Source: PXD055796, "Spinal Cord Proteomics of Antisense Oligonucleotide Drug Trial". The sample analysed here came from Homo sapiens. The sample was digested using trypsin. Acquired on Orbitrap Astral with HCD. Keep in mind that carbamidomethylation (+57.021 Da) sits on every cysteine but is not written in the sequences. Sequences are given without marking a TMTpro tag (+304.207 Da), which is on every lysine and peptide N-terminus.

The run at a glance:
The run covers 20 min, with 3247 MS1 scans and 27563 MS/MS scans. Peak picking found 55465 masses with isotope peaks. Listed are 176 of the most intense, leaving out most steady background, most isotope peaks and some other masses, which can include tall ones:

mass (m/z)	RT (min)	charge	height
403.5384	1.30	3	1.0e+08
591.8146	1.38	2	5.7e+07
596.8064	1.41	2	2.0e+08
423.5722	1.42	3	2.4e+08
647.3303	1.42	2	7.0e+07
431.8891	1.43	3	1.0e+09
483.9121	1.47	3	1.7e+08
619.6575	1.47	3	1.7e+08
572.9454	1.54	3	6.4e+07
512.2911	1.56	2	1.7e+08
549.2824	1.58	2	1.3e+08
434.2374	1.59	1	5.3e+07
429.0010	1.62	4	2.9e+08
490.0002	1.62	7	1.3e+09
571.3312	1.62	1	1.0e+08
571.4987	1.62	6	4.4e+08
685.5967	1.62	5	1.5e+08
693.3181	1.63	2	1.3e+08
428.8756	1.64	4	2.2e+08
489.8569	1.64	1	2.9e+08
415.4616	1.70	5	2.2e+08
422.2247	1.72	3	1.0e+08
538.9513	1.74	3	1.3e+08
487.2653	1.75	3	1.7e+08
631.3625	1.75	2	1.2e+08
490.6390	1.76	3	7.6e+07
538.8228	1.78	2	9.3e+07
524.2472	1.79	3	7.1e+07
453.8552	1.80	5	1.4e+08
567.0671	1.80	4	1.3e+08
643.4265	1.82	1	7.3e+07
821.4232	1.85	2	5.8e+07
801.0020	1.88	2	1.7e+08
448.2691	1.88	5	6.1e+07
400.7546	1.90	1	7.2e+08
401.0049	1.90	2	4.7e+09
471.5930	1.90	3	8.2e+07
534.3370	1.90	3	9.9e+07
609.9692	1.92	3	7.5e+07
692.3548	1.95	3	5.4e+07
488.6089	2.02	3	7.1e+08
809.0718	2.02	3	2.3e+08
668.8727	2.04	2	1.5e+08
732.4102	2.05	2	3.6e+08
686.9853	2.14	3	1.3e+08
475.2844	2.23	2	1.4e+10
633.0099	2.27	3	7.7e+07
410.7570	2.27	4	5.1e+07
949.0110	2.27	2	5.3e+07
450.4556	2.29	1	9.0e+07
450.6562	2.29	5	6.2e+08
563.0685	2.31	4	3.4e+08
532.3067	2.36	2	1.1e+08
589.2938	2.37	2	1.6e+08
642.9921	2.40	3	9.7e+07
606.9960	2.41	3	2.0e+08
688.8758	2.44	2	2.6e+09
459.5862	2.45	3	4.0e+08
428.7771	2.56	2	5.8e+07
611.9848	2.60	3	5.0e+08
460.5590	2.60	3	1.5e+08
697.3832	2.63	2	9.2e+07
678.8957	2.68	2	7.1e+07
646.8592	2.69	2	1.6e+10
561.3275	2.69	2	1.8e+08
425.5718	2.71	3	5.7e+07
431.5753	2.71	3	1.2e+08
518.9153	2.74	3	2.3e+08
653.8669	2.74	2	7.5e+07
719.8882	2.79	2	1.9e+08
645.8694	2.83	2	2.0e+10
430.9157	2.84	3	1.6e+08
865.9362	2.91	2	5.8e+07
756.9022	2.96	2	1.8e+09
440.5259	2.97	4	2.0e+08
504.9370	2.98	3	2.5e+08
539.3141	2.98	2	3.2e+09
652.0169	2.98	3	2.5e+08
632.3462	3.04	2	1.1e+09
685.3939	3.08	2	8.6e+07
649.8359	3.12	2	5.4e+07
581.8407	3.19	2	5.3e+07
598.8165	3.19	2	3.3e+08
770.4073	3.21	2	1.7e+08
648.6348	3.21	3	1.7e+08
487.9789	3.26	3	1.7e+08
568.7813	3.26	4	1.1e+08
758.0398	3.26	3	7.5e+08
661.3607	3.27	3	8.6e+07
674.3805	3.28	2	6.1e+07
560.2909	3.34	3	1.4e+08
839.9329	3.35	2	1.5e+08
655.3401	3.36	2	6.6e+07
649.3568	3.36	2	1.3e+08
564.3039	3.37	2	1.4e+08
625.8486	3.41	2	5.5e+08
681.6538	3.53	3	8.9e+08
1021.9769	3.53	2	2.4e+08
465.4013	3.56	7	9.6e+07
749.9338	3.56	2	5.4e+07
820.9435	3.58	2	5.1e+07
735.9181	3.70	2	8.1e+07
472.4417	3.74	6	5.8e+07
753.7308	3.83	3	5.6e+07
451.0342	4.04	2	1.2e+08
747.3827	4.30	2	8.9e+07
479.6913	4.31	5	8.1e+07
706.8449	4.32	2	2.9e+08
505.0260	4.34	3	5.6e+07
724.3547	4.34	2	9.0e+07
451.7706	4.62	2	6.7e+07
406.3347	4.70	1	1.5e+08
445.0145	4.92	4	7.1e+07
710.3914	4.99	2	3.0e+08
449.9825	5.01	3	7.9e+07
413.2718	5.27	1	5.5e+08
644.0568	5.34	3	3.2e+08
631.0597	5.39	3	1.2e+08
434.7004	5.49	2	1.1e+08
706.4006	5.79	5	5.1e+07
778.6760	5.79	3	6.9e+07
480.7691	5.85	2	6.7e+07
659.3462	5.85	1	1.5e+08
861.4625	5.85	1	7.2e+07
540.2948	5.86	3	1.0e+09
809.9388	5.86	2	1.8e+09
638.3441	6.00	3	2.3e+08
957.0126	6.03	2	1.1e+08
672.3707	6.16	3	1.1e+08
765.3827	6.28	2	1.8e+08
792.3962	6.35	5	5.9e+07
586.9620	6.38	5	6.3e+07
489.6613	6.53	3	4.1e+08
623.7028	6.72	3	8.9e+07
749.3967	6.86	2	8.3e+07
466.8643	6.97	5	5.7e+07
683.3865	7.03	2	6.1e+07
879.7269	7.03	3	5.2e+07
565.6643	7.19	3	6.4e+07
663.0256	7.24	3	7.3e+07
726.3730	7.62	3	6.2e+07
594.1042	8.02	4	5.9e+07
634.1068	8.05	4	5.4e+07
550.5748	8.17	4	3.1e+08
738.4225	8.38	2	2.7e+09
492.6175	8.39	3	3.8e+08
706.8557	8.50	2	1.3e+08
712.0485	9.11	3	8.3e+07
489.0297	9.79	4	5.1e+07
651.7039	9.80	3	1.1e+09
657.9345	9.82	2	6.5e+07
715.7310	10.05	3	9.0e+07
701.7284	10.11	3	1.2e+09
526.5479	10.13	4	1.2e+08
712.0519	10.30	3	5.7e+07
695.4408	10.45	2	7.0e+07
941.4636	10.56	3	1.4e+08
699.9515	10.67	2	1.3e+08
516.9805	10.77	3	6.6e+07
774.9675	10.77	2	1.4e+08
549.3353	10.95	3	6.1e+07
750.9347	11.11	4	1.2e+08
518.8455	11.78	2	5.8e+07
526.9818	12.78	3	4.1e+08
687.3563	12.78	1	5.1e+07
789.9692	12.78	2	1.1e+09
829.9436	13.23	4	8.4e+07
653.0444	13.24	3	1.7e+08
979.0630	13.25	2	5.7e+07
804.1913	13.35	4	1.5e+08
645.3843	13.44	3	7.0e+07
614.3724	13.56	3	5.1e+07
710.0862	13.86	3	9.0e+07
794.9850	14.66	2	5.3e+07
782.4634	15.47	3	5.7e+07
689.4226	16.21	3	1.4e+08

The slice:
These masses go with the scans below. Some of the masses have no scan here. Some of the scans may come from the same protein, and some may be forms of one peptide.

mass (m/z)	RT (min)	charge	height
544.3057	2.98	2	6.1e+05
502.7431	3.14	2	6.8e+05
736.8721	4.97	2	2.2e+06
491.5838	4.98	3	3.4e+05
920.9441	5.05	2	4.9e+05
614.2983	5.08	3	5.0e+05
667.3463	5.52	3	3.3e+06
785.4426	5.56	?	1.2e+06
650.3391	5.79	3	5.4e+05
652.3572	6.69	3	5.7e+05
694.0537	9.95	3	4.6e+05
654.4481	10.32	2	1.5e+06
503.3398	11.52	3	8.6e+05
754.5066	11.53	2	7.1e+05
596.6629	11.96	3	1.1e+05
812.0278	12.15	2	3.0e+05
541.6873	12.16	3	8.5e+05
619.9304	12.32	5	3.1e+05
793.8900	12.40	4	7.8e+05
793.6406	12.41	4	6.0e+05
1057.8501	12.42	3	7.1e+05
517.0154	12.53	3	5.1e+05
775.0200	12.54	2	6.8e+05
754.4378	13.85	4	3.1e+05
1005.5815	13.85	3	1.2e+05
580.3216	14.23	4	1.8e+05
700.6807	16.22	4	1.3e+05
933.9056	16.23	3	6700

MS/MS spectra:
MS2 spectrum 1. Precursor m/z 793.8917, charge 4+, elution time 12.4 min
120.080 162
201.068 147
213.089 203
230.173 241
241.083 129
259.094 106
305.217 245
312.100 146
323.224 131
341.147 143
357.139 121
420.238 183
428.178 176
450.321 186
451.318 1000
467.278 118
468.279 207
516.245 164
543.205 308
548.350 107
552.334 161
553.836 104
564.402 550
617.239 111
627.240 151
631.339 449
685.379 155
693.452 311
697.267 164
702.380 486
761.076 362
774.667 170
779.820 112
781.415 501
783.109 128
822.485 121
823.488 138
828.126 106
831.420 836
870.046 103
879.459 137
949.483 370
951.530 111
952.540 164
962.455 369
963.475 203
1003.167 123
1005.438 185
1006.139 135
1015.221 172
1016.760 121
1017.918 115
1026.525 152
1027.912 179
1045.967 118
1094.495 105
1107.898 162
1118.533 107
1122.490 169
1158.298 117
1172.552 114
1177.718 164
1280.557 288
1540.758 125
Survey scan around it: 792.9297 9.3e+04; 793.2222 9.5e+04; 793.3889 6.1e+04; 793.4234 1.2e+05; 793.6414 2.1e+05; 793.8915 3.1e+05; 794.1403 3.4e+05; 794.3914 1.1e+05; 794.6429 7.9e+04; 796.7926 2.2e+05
Fragment annotation: 451.318 = y1, 564.402 = y2, 693.452 = y3, 822.485 = y4, 951.530 = y5, 468.279 = b1, 631.339 = b2, 702.380 = b3, 831.420 = b4, 962.455 = b5, 1122.490 = b6, 1280.557 = b8, 1094.495 = a6, 341.147 = int PDQ, 428.178 = int SPDQ, 543.205 = int PDQSD, 823.488 = y4 iso1, 952.540 = y5 iso1
First choice: YYAEMCASPDQSDTALLEEELK isolated at M+1 (confident)
Protein: Glucose 1,6-bisphosphate synthase (PGM2L1, Q6PCE3)

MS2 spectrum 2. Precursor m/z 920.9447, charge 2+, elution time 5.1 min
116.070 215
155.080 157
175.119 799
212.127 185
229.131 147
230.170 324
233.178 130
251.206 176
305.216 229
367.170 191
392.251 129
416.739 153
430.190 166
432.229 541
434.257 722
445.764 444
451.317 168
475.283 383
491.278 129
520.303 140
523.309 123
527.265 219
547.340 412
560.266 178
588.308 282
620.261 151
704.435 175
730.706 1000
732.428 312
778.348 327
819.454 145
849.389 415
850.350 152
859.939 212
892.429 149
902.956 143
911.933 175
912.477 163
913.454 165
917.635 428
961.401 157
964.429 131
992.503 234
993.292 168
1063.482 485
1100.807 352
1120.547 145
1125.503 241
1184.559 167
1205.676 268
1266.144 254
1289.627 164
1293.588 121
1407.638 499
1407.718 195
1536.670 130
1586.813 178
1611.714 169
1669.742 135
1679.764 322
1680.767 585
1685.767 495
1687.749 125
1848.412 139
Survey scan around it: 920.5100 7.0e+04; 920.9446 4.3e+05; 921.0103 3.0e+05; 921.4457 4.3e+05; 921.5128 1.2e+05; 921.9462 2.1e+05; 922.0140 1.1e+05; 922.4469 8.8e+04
Fragment annotation: 175.119 = y1, 778.348 = y7, 849.389 = y8, 1125.503 = y10, 1293.588 = y12, 1407.638 = y14, 434.257 = b1, 491.278 = b2, 992.503 = b7, 1120.547 = b9, 961.401 = y9-NH3, 520.303 = a3, 911.933 = p-H2O++, 305.216 = cleaved tag
First choice: EGGPAFEAGLCTGDR (confident)
Protein: Rho GTPase-activating protein 21 (ARHGAP21, Q5T5U3)

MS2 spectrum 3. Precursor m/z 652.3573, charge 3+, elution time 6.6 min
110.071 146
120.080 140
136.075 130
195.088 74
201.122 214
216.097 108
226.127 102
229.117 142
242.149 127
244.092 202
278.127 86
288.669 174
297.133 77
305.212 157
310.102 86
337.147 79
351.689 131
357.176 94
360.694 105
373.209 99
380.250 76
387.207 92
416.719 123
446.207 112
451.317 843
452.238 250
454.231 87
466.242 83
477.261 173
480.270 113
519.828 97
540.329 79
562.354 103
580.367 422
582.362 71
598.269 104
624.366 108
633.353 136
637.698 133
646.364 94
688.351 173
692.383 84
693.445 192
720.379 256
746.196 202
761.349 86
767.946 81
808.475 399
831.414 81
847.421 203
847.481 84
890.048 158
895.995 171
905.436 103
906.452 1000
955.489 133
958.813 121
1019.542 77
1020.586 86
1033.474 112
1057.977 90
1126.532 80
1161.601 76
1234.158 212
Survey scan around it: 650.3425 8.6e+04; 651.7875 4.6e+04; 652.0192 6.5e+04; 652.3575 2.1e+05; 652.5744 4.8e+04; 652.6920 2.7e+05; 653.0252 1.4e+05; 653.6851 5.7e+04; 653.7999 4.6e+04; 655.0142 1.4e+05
Fragment annotation: 451.317 = y1, 580.367 = y2, 693.445 = y3, 808.475 = y4, 477.261 = b2, 633.353 = b4, 720.379 = b5, 906.452 = b7, 1019.542 = b8, 562.354 = y2-H2O, 646.364 = p-H2O+++, 216.097 = int GSA, 357.176 = int DIQ, 305.212 = cleaved tag
First choice: GDVGSADIQDLEK (confident)
Protein: Signal recognition particle receptor subunit beta (SRPRB, Q9Y5M8)

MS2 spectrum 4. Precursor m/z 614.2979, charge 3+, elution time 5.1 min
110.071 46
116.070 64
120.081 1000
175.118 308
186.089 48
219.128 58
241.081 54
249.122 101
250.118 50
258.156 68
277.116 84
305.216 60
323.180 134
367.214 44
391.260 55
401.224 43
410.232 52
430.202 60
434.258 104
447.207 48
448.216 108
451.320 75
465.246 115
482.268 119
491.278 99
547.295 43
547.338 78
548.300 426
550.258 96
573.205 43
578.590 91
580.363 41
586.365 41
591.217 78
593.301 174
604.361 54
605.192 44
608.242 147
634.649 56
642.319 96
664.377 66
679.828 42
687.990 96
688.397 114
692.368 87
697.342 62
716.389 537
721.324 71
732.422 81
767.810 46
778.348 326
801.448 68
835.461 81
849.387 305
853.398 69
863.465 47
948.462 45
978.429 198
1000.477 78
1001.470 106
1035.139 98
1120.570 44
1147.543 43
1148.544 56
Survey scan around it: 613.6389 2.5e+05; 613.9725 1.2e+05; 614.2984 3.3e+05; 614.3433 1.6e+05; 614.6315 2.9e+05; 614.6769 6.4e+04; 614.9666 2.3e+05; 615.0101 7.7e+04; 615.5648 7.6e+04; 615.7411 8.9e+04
The same neutral mass as scan 2, at another charge and at about the same time. Recurring here: that scan's b1, b2, b9, y1, y7 and y8.
Fragment annotation: 175.118 = y1, 448.216 = y4, 608.242 = y5, 721.324 = y6, 778.348 = y7, 849.387 = y8, 978.429 = y9, 434.258 = b1, 491.278 = b2, 548.300 = b3, 716.389 = b5, 863.465 = b6, 1120.570 = b9, 430.202 = y4-H2O, 591.217 = y5-NH3, 688.397 = a5, 835.461 = a6, 249.122 = int FE-CO, 277.116 = int FE, 120.081 = Imm-F, 305.216 = cleaved tag
First choice: EGGPAFEAGLCTGDR (confident)
Protein: Rho GTPase-activating protein 21 (ARHGAP21, Q5T5U3)

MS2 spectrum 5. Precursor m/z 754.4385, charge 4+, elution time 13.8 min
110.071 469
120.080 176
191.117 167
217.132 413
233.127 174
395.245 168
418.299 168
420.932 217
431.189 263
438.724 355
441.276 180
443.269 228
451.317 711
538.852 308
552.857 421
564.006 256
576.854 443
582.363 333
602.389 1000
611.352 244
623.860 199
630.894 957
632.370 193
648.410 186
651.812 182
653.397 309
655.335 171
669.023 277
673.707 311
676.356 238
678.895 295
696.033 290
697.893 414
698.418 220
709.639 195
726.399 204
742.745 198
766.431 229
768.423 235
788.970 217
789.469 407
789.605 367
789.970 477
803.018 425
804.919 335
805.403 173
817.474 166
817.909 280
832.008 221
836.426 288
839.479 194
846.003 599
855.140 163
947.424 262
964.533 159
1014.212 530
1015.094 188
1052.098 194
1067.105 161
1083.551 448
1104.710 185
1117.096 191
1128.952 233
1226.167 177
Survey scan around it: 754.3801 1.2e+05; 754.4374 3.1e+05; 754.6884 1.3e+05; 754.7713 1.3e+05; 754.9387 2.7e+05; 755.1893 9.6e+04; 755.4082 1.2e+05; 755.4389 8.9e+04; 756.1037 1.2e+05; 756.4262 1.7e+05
Fragment annotation: 451.317 = y1, 582.363 = y2, 653.397 = y3, 768.423 = y4, 1104.710 = b5, 552.857 = b5++, 602.389 = b6++, 630.894 = b7++, 789.469 = b10++, 846.003 = b11++, 1015.094 = b14++, 431.189 = int PFAD, 120.080 = Imm-F, 789.970 = b10++ iso1
First choice: KGPNVVGPYGLLQPFADAMK (confident)
Protein: NADH-ubiquinone oxidoreductase chain 1 (MT-ND1, P03886)

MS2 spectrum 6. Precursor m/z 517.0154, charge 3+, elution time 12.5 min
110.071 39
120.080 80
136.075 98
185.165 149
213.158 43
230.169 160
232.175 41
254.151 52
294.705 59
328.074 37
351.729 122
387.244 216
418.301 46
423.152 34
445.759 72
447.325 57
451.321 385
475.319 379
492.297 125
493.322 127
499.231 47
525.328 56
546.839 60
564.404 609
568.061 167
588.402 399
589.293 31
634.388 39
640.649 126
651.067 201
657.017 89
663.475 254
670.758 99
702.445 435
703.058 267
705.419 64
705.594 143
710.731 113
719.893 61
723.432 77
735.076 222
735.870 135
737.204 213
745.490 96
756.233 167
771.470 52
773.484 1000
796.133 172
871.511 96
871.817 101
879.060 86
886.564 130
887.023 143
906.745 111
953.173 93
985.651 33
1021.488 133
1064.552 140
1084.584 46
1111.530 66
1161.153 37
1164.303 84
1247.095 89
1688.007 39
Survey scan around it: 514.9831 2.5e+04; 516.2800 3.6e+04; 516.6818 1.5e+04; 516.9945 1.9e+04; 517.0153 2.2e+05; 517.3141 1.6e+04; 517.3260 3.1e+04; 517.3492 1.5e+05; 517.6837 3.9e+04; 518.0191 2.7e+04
Fragment annotation: 451.321 = y1, 564.404 = y2, 663.475 = y3, 475.319 = b2, 588.402 = b3, 702.445 = b4, 773.484 = b5, 886.564 = b6, 985.651 = b7, 447.325 = a2, 745.490 = a5, 185.165 = int IV-CO, 213.158 = int IV
First choice: GLLNAIVIK (confident)
Protein: Ornithine aminotransferase, mitochondrial (OAT, P04181)

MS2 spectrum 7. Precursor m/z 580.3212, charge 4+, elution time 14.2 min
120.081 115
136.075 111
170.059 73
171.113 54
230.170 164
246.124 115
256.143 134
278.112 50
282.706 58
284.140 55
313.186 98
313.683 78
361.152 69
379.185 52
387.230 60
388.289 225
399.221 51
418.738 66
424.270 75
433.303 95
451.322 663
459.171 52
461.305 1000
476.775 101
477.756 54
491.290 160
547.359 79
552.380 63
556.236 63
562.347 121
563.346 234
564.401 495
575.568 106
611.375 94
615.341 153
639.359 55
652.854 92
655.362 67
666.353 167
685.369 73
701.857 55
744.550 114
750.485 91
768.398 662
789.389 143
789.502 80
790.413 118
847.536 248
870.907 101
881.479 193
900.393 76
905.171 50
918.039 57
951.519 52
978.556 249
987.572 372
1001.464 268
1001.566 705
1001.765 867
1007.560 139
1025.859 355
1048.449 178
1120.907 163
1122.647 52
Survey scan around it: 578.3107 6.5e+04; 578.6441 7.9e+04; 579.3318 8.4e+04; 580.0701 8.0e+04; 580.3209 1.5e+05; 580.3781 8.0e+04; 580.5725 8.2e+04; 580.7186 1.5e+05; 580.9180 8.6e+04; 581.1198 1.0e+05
Fragment annotation: 451.322 = y1, 564.401 = y2, 282.706 = y2++, 750.485 = y3, 847.536 = y4, 424.270 = y4++, 1007.560 = y5, 491.290 = b1, 768.398 = b3, 881.479 = b4, 1122.647 = b7, 575.568 = p-H2O++++, 136.075 = Imm-Y
First choice: WYNLAIGSTCPWLK isolated at M+1 (confident)
Protein: Protein AMBP (AMBP, P02760)

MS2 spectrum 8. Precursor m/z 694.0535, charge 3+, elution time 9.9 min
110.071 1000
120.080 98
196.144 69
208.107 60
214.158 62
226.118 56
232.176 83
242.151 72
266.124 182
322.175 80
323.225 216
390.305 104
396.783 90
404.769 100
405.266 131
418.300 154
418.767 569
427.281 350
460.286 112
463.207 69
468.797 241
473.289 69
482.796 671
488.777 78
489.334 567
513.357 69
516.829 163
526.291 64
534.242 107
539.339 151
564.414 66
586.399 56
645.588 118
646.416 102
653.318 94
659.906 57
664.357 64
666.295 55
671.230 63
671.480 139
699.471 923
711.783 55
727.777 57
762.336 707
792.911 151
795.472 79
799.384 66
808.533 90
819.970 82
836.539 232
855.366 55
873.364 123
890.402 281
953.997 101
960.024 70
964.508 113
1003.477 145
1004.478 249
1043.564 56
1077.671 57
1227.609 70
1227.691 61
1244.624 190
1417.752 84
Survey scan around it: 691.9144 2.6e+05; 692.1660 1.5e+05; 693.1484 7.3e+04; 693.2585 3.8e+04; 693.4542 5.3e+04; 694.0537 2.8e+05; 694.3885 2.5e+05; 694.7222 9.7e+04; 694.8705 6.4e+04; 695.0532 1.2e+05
Fragment annotation: 463.207 = y4, 534.242 = y5, 762.336 = y7, 890.402 = y8, 1003.477 = y9, 1244.624 = y11, 418.300 = b1, 489.334 = b2, 699.471 = b4, 836.539 = b5, 418.767 = b5++, 482.796 = b6++, 1077.671 = b7, 539.339 = b7++, 659.906 = b9++, 873.364 = y8-NH3, 1227.609 = y11-NH3, 390.305 = a1, 671.480 = a4, 808.533 = a5, 226.118 = int QP, 242.151 = int QL, 266.124 = int HQ, 110.071 = Imm-H
First choice: LAPLHQLLQPMAGCAR (confident)
Protein: AP-5 complex subunit zeta-1 (AP5Z1, O43299)

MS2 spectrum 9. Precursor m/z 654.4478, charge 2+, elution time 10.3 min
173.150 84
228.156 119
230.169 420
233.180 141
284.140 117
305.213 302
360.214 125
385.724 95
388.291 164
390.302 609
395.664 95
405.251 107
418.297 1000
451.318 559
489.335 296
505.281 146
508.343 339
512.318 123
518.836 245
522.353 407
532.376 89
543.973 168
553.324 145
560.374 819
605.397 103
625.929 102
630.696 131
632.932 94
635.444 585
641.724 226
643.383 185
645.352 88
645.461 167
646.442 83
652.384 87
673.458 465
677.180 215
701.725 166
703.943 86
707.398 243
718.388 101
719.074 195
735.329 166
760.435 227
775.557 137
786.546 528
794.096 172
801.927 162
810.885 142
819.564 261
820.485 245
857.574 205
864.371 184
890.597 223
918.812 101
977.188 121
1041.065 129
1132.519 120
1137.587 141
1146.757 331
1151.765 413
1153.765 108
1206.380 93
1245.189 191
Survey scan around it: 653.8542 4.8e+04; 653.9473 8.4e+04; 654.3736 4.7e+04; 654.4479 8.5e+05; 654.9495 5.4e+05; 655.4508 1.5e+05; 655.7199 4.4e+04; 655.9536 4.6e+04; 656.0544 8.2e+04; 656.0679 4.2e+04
Fragment annotation: 451.318 = y1, 522.353 = y2, 635.444 = y3, 819.564 = y5, 890.597 = y6, 418.297 = b1, 489.335 = b2, 560.374 = b3, 673.458 = b4, 786.546 = b5, 857.574 = b6, 390.302 = a1, 532.376 = a3, 645.461 = a4, 305.213 = cleaved tag
First choice: LAAILAK (likely)
Protein: E3 ubiquitin-protein ligase RNF123 (RNF123, Q5XPI4), if the peptide is right

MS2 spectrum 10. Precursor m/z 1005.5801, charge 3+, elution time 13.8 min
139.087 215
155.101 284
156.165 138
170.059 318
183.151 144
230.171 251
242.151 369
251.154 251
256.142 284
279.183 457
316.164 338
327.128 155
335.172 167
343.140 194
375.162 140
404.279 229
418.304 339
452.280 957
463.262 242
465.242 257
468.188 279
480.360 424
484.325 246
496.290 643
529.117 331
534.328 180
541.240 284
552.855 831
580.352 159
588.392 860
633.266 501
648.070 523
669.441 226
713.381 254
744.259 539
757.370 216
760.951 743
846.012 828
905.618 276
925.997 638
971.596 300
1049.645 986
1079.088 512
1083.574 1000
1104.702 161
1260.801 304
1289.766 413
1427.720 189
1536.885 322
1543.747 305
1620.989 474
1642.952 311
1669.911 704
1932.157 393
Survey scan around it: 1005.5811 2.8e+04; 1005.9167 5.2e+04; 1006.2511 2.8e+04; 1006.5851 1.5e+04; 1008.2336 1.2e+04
Same neutral mass as scan 5, in a different charge state and at about the same time. Shared peaks include scan 5's b5, b5++ and b11++.
Fragment annotation: 1083.574 = y7, 1104.702 = b5, 552.855 = b5++, 1260.801 = b7, 760.951 = b9++, 846.012 = b11++, 1932.157 = b13, 316.164 = int PFA, 633.266 = int PFADAM
First choice: KGPNVVGPYGLLQPFADAMK (probable)
Protein: NADH-ubiquinone oxidoreductase chain 1 (MT-ND1, P03886)

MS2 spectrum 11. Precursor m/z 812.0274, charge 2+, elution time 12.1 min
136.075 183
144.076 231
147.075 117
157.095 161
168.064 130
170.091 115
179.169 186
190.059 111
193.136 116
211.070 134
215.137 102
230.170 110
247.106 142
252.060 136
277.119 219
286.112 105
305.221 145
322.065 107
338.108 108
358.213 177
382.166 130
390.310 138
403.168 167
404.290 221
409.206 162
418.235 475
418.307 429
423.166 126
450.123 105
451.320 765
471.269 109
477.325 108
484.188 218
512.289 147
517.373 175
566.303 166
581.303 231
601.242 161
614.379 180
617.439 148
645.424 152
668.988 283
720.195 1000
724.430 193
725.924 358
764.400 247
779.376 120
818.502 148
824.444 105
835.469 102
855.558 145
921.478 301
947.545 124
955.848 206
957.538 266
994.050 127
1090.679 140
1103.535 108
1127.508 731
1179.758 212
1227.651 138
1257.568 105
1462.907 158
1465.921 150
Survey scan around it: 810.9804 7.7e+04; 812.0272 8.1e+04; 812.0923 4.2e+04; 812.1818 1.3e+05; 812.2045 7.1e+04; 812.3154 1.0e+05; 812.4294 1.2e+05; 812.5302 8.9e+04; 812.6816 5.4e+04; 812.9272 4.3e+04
Fragment annotation: 451.320 = y1, 404.290 = b1, 517.373 = b2, 645.424 = b3, 855.558 = b5, 617.439 = a3
First choice: VIQPIFLGK (probable)
Protein: ATP-binding cassette sub-family C member 4 (ABCC4, O15439)

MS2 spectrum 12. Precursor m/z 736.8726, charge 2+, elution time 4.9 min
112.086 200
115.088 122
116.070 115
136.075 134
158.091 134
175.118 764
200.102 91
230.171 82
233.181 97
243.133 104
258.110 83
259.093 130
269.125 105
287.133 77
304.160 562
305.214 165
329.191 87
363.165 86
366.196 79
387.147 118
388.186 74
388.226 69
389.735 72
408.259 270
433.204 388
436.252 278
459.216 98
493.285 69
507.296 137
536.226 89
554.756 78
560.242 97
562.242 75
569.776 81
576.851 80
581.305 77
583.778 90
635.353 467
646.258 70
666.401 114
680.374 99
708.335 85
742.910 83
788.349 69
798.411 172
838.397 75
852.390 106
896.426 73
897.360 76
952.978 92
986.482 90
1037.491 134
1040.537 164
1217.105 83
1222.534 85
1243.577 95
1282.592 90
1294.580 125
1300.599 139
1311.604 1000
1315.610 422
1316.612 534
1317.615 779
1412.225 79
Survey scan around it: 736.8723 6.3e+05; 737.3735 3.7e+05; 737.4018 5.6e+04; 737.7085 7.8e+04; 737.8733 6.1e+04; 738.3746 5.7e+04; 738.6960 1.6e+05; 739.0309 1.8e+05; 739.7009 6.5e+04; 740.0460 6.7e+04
Fragment annotation: 175.118 = y1, 304.160 = y2, 433.204 = y3, 562.242 = y4, 838.397 = y6, 1037.491 = y8, 436.252 = b1, 507.296 = b2, 635.353 = b3, 798.411 = b4, 1040.537 = b6, 158.091 = y1-NH3, 287.133 = y2-NH3, 408.259 = a1, 363.165 = int AQY, 112.086 = Imm-R-NH3, 136.075 = Imm-Y, 305.214 = cleaved tag
First choice: MAQYLEEER (confident)
Protein: Coiled-coil domain-containing protein 6 (CCDC6, Q16204)

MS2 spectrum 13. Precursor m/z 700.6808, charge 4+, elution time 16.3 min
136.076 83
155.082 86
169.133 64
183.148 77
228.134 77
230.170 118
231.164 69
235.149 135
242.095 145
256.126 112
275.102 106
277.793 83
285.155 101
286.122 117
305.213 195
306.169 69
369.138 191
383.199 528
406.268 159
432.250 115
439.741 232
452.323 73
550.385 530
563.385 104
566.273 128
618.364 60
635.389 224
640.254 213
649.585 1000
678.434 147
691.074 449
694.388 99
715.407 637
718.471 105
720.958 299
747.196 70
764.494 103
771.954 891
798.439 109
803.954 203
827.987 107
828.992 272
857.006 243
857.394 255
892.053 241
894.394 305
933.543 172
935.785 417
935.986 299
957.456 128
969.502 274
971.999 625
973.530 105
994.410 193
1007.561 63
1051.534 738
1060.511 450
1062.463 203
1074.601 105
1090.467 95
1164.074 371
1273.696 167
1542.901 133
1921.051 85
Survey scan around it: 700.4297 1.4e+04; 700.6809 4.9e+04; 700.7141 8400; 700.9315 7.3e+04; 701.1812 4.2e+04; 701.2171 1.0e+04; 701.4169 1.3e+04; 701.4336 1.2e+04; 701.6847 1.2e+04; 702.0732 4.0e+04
Fragment annotation: 550.385 = y2, 764.494 = y4, 715.407 = b10++, 1542.901 = b11, 771.954 = b11++, 857.006 = b13++, 305.213 = cleaved tag
First choice: VDCTALRPVLILGPLLDVVK (probable)
Protein: Disks large homolog 5 (DLG5, Q8TDM6)

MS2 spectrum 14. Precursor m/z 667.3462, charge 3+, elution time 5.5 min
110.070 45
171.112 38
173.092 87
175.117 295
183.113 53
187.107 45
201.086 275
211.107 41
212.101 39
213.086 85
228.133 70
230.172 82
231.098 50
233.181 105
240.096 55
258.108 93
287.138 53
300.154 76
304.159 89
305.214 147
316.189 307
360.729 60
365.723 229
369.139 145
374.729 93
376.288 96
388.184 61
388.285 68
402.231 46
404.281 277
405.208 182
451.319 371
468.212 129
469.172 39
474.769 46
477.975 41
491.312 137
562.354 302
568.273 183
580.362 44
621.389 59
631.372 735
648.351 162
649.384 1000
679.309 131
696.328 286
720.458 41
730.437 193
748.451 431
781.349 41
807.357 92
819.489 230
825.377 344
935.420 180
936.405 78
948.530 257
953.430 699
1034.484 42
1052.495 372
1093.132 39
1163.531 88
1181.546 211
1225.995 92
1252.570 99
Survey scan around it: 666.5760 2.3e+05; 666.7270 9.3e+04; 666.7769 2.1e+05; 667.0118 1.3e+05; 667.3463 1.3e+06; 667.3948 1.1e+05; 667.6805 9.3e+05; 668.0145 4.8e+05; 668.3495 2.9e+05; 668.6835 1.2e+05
Fragment annotation: 175.117 = y1, 304.159 = y2, 405.208 = y3, 568.273 = y4, 696.328 = y5, 825.377 = y6, 953.430 = y7, 1052.495 = y8, 1181.546 = y9, 1252.570 = y10, 404.281 = b1, 491.312 = b2, 562.354 = b3, 649.384 = b4, 748.451 = b5, 819.489 = b6, 948.530 = b7, 287.138 = y2-NH3, 388.184 = y3-NH3, 679.309 = y5-NH3, 807.357 = y6-H2O, 935.420 = y7-H2O, 936.405 = y7-NH3, 468.212 = y7-H2O++, 1034.484 = y8-H2O, 1163.531 = y9-H2O, 631.372 = b4-H2O, 730.437 = b5-H2O, 376.288 = a1, 621.389 = a4, 720.458 = a5, 171.112 = int VA, 173.092 = int AE-CO, 187.107 = int SV, 201.086 = int AE, 213.086 = int TE-H2O, 228.133 = int VQ, 231.098 = int TE, 240.096 = int QE-H2O, 258.108 = int QE, 300.154 = int VAE, 305.214 = cleaved tag
First choice: VSASVAEVQEQYTER (confident)
Protein: Inverted formin-2 (INF2, Q27J81)

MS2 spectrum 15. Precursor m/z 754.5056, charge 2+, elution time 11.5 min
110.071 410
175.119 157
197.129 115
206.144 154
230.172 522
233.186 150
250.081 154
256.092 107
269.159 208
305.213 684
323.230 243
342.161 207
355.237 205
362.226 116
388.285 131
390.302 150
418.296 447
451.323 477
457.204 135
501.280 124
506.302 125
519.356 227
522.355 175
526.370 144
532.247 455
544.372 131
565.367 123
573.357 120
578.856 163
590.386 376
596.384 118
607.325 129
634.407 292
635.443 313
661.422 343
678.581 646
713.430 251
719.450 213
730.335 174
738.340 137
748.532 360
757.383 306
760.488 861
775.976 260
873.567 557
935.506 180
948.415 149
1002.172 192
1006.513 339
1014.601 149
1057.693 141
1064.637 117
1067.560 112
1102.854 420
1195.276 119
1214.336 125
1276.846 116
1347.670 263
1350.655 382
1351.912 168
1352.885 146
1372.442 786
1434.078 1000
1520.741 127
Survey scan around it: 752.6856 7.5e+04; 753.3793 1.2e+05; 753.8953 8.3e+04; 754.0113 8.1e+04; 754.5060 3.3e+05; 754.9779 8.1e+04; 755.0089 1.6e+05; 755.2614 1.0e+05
Fragment annotation: 451.323 = y1, 522.355 = y2, 635.443 = y3, 748.532 = y4, 418.296 = b1, 519.356 = b2, 590.386 = b3, 661.422 = b4, 760.488 = b5, 873.567 = b6, 1057.693 = b8, 390.302 = a1, 355.237 = int AAVL, 305.213 = cleaved tag
First choice: LTAAVLLAK (confident)
Protein: Glucose 1,6-bisphosphate synthase (PGM2L1, Q6PCE3)

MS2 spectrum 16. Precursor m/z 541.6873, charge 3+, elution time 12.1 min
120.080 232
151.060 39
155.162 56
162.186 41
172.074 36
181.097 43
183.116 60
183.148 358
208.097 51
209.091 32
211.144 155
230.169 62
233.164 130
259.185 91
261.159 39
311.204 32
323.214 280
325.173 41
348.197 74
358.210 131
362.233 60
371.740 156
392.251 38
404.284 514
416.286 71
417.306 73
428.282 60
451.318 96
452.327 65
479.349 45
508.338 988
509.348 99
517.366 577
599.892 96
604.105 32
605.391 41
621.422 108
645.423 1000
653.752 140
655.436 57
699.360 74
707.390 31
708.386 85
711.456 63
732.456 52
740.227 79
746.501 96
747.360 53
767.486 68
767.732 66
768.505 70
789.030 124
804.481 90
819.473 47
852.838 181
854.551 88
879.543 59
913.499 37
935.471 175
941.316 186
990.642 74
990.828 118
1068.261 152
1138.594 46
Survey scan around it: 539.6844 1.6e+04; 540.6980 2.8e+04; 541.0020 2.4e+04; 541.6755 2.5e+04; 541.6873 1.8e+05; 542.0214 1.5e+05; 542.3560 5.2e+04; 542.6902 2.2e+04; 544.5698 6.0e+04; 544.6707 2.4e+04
The same neutral mass as scan 11, at another charge and at about the same time. Recurring here: scan 11's b1, b2, b3 and y1.
Fragment annotation: 451.318 = y1, 508.338 = y2, 621.422 = y3, 404.284 = b1, 517.366 = b2, 645.423 = b3, 183.148 = int PI-CO, 211.144 = int PI, 233.164 = int IF-CO, 261.159 = int IF, 358.210 = int PIF, 120.080 = Imm-F
First choice: VIQPIFLGK (confident)
Protein: ATP-binding cassette sub-family C member 4 (ABCC4, O15439)

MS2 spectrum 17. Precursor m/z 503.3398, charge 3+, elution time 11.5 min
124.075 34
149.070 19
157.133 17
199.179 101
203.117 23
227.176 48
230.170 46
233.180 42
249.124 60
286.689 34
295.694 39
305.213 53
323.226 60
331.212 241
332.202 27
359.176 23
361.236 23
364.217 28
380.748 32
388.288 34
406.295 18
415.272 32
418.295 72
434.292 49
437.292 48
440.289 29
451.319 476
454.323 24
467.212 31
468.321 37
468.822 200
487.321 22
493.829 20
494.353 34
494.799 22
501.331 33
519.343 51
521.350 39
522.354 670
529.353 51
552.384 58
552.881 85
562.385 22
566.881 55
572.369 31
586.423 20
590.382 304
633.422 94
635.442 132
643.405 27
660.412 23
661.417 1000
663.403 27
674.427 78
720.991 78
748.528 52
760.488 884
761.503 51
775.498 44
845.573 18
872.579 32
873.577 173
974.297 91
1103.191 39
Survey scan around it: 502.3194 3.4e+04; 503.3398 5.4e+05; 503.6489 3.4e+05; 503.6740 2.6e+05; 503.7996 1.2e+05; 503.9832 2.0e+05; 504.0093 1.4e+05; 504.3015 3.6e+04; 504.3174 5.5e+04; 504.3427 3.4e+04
Same neutral mass as scan 15, in a different charge state and at about the same time. Shared peaks include scan 15's b3, b4, b5, b6, y1, y2, y3 and y4.
Fragment annotation: 451.319 = y1, 522.354 = y2, 635.442 = y3, 748.528 = y4, 418.295 = b1, 519.343 = b2, 590.382 = b3, 661.417 = b4, 760.488 = b5, 873.577 = b6, 434.292 = y1-NH3, 501.331 = b2-H2O, 572.369 = b3-H2O, 643.405 = b4-H2O, 562.385 = a3, 633.422 = a4, 845.573 = a6, 199.179 = int LL-CO, 227.176 = int LL, 305.213 = cleaved tag
First choice: LTAAVLLAK (confident)
Protein: Glucose 1,6-bisphosphate synthase (PGM2L1, Q6PCE3)

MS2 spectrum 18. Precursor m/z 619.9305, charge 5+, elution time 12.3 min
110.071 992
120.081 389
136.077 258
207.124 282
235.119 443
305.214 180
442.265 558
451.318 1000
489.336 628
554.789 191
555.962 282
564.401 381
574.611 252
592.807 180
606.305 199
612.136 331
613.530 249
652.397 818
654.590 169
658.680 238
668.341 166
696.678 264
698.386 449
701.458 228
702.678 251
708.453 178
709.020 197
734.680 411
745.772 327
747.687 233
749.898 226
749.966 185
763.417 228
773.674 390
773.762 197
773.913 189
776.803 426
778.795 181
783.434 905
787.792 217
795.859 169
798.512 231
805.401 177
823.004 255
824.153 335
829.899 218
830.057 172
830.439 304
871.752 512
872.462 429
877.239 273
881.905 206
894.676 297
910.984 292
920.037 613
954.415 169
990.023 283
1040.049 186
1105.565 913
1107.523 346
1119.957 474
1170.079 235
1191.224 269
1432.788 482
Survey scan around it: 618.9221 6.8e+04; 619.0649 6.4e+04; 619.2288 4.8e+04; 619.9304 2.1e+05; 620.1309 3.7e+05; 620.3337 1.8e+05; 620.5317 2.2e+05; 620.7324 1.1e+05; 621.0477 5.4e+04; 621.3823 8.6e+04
Fragment annotation: 451.318 = y1, 564.401 = y2, 701.458 = y3, 798.512 = y4, 1040.049 = y15++, 489.336 = b2, 652.397 = b3, 783.434 = b4, 763.417 = b10++, 110.071 = Imm-H, 120.081 = Imm-F, 136.077 = Imm-Y, 305.214 = cleaved tag
First choice: LAYMPHTFFIGDHANMFPHLK (probable)
Protein: UDP-N-acetylglucosamine--peptide N-acetylglucosaminyltransferase 110 kDa subunit (OGT, O15294)

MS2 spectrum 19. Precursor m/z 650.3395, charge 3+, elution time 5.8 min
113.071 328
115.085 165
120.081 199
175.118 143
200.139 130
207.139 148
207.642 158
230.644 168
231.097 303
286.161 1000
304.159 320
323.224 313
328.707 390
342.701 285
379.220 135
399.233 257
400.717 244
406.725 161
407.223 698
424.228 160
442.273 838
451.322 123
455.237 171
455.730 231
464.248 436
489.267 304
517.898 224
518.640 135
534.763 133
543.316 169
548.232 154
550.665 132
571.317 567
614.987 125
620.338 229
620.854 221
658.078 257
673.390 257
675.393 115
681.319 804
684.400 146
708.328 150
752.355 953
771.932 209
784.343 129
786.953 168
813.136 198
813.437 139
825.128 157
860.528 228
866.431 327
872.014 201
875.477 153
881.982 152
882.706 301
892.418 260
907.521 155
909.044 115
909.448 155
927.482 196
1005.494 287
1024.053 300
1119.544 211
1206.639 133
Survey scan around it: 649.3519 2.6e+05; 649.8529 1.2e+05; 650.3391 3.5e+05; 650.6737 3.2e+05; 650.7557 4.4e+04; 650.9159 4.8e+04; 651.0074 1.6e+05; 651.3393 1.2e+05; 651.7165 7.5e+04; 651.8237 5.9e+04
Fragment annotation: 175.118 = y1, 304.159 = y2, 681.319 = y5, 752.355 = y6, 442.273 = b1, 571.317 = b2, 286.161 = b2++, 684.400 = b3, 342.701 = b3++, 813.437 = b4, 407.223 = b4++, 1119.544 = y9-NH3, 455.730 = b5-H2O++, 543.316 = a2, 231.097 = int TE, 120.081 = Imm-F
First choice: HEIEN[+0.9840]LRAFTEER (possible) / HEIENLRAFTEER isolated at M+1 (unlikely)
Either deamidation, or the instrument picked a heavier isotope.
Protein: Inverted formin-2 (INF2, Q27J81)

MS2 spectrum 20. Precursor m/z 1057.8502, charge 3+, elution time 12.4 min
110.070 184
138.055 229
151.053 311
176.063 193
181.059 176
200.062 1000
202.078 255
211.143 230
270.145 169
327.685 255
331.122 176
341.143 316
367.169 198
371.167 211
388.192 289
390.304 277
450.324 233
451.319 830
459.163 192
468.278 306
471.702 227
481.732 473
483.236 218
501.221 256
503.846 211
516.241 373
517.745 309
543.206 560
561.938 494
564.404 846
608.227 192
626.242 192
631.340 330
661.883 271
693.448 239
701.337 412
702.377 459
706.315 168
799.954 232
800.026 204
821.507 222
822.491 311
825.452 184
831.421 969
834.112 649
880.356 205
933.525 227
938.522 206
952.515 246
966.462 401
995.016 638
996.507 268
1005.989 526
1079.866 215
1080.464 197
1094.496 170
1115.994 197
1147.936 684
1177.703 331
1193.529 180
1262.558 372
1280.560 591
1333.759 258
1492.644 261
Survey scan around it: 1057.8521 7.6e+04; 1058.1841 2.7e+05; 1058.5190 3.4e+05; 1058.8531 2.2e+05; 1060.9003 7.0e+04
Fragment annotation: 451.319 = y1, 564.404 = y2, 693.448 = y3, 822.491 = y4, 1177.703 = y7, 468.278 = b1, 631.340 = b2, 702.377 = b3, 831.421 = b4, 1193.529 = b7, 1280.560 = b8, 1492.644 = b10, 933.525 = y5-H2O, 1262.558 = b8-H2O, 341.143 = int PDQ, 501.221 = int LEEE, 543.206 = int PDQSD
First choice: YYAEMCASPDQSDTALLEEELK (confident)
Protein: Glucose 1,6-bisphosphate synthase (PGM2L1, Q6PCE3)

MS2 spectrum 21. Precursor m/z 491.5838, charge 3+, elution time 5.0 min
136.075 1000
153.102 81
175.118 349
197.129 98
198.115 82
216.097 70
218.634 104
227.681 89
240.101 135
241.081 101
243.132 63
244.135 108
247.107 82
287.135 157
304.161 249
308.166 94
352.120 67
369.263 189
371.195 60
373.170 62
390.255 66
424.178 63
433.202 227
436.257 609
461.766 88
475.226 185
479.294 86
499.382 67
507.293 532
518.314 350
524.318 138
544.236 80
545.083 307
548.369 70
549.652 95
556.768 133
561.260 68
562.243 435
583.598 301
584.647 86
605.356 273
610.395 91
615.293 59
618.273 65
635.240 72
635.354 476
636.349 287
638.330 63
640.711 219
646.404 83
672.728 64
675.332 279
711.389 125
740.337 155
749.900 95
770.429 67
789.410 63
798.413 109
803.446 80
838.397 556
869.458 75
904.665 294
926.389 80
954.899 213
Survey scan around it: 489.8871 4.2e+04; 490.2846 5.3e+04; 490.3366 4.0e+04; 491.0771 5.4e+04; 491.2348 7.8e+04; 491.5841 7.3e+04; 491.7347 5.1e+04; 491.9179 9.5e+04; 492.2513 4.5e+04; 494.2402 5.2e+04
The same neutral mass as scan 12, at another charge and at about the same time. Shared peaks include that scan's b2, b3, b4, y1, y2, y3, y4 and y6.
Fragment annotation: 175.118 = y1, 304.161 = y2, 433.202 = y3, 562.243 = y4, 675.332 = y5, 838.397 = y6, 436.257 = b1, 507.293 = b2, 635.354 = b3, 798.413 = b4, 287.135 = y2-NH3, 544.236 = y4-H2O, 475.226 = y7-NH3++, 479.294 = a2, 243.132 = int LE, 136.075 = Imm-Y
First choice: MAQYLEEER (confident)
Protein: Coiled-coil domain-containing protein 6 (CCDC6, Q16204)

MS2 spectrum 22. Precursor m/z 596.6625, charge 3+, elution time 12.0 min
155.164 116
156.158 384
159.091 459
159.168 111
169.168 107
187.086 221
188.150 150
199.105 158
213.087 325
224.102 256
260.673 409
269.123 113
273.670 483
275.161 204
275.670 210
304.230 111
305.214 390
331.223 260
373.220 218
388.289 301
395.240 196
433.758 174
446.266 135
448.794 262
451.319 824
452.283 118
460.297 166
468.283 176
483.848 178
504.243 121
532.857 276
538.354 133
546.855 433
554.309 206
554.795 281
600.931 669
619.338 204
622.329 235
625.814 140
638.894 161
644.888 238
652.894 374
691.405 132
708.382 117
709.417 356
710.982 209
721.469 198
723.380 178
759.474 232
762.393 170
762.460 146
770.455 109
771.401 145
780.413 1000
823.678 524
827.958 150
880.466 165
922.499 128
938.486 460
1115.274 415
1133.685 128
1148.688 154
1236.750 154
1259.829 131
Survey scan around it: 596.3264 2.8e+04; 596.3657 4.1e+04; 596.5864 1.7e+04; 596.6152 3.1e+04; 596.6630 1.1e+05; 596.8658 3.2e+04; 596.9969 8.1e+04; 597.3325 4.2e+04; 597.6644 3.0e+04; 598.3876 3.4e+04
Fragment annotation: 451.319 = y1, 538.354 = y2, 709.417 = y5, 622.329 = b2, 723.380 = b3, 780.413 = b4, 260.673 = y2-H2O++, 691.405 = y5-H2O, 762.393 = b4-H2O, 159.091 = Imm-W, 305.214 = cleaved tag
First choice: WMTGWLGGGSK (confident)
Protein: Thyroid receptor-interacting protein 11 (TRIP11, Q15643)

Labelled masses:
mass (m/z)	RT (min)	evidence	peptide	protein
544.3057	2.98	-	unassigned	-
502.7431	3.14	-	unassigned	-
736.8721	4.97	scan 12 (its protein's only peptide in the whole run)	MAQYLEEER	CCDC6 (rests on one peptide)
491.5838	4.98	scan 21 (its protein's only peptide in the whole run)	MAQYLEEER	CCDC6 (rests on one peptide)
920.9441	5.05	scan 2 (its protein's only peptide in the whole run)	EGGPAFEAGLCTGDR	ARHGAP21 (rests on one peptide)
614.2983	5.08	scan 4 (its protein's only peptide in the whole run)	EGGPAFEAGLCTGDR	ARHGAP21 (rests on one peptide)
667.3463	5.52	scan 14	VSASVAEVQEQYTER	INF2
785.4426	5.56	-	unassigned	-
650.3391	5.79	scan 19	HEIEN[+0.9840]LRAFTEER (uncertain)	INF2
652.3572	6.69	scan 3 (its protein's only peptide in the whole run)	GDVGSADIQDLEK	SRPRB (rests on one peptide)
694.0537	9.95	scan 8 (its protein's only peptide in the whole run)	LAPLHQLLQPMAGCAR	AP5Z1 (rests on one peptide)
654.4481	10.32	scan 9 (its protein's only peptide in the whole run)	LAAILAK (uncertain)	RNF123, if the peptide is right (rests on one peptide)
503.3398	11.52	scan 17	LTAAVLLAK	PGM2L1
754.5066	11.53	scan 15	LTAAVLLAK	PGM2L1
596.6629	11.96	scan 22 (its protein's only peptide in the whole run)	WMTGWLGGGSK	TRIP11 (rests on one peptide)
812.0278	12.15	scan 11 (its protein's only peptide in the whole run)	VIQPIFLGK	ABCC4 (rests on one peptide)
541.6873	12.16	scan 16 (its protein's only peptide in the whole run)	VIQPIFLGK	ABCC4 (rests on one peptide)
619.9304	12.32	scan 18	LAYMPHTFFIGDHANMFPHLK	OGT
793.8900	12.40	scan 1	YYAEMCASPDQSDTALLEEELK isolated at M+1	PGM2L1
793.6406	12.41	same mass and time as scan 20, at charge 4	YYAEMCASPDQSDTALLEEELK	PGM2L1
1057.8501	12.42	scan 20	YYAEMCASPDQSDTALLEEELK	PGM2L1
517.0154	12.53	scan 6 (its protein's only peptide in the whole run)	GLLNAIVIK	OAT (rests on one peptide)
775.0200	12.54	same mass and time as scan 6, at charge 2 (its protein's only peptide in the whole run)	GLLNAIVIK	OAT (rests on one peptide)
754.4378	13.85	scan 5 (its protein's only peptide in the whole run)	KGPNVVGPYGLLQPFADAMK	MT-ND1 (rests on one peptide)
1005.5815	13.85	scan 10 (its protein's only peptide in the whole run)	KGPNVVGPYGLLQPFADAMK	MT-ND1 (rests on one peptide)
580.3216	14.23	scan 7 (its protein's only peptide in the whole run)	WYNLAIGSTCPWLK isolated at M+1	AMBP (rests on one peptide)
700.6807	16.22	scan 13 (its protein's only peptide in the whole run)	VDCTALRPVLILGPLLDVVK	DLG5 (rests on one peptide)
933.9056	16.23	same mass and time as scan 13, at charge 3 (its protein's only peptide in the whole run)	VDCTALRPVLILGPLLDVVK	DLG5 (rests on one peptide)

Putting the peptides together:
- Scans 1, 15, 17 and 20: 2 peptides of Glucose 1,6-bisphosphate synthase (PGM2L1, Q6PCE3). These scans cover residues 133-141 and 578-599 of its 622 residues.
- Scans 14 and 19: 2 peptides of Inverted formin-2 (INF2, Q27J81). These scans cover residues 683-695 and 854-868 of its 1249 residues.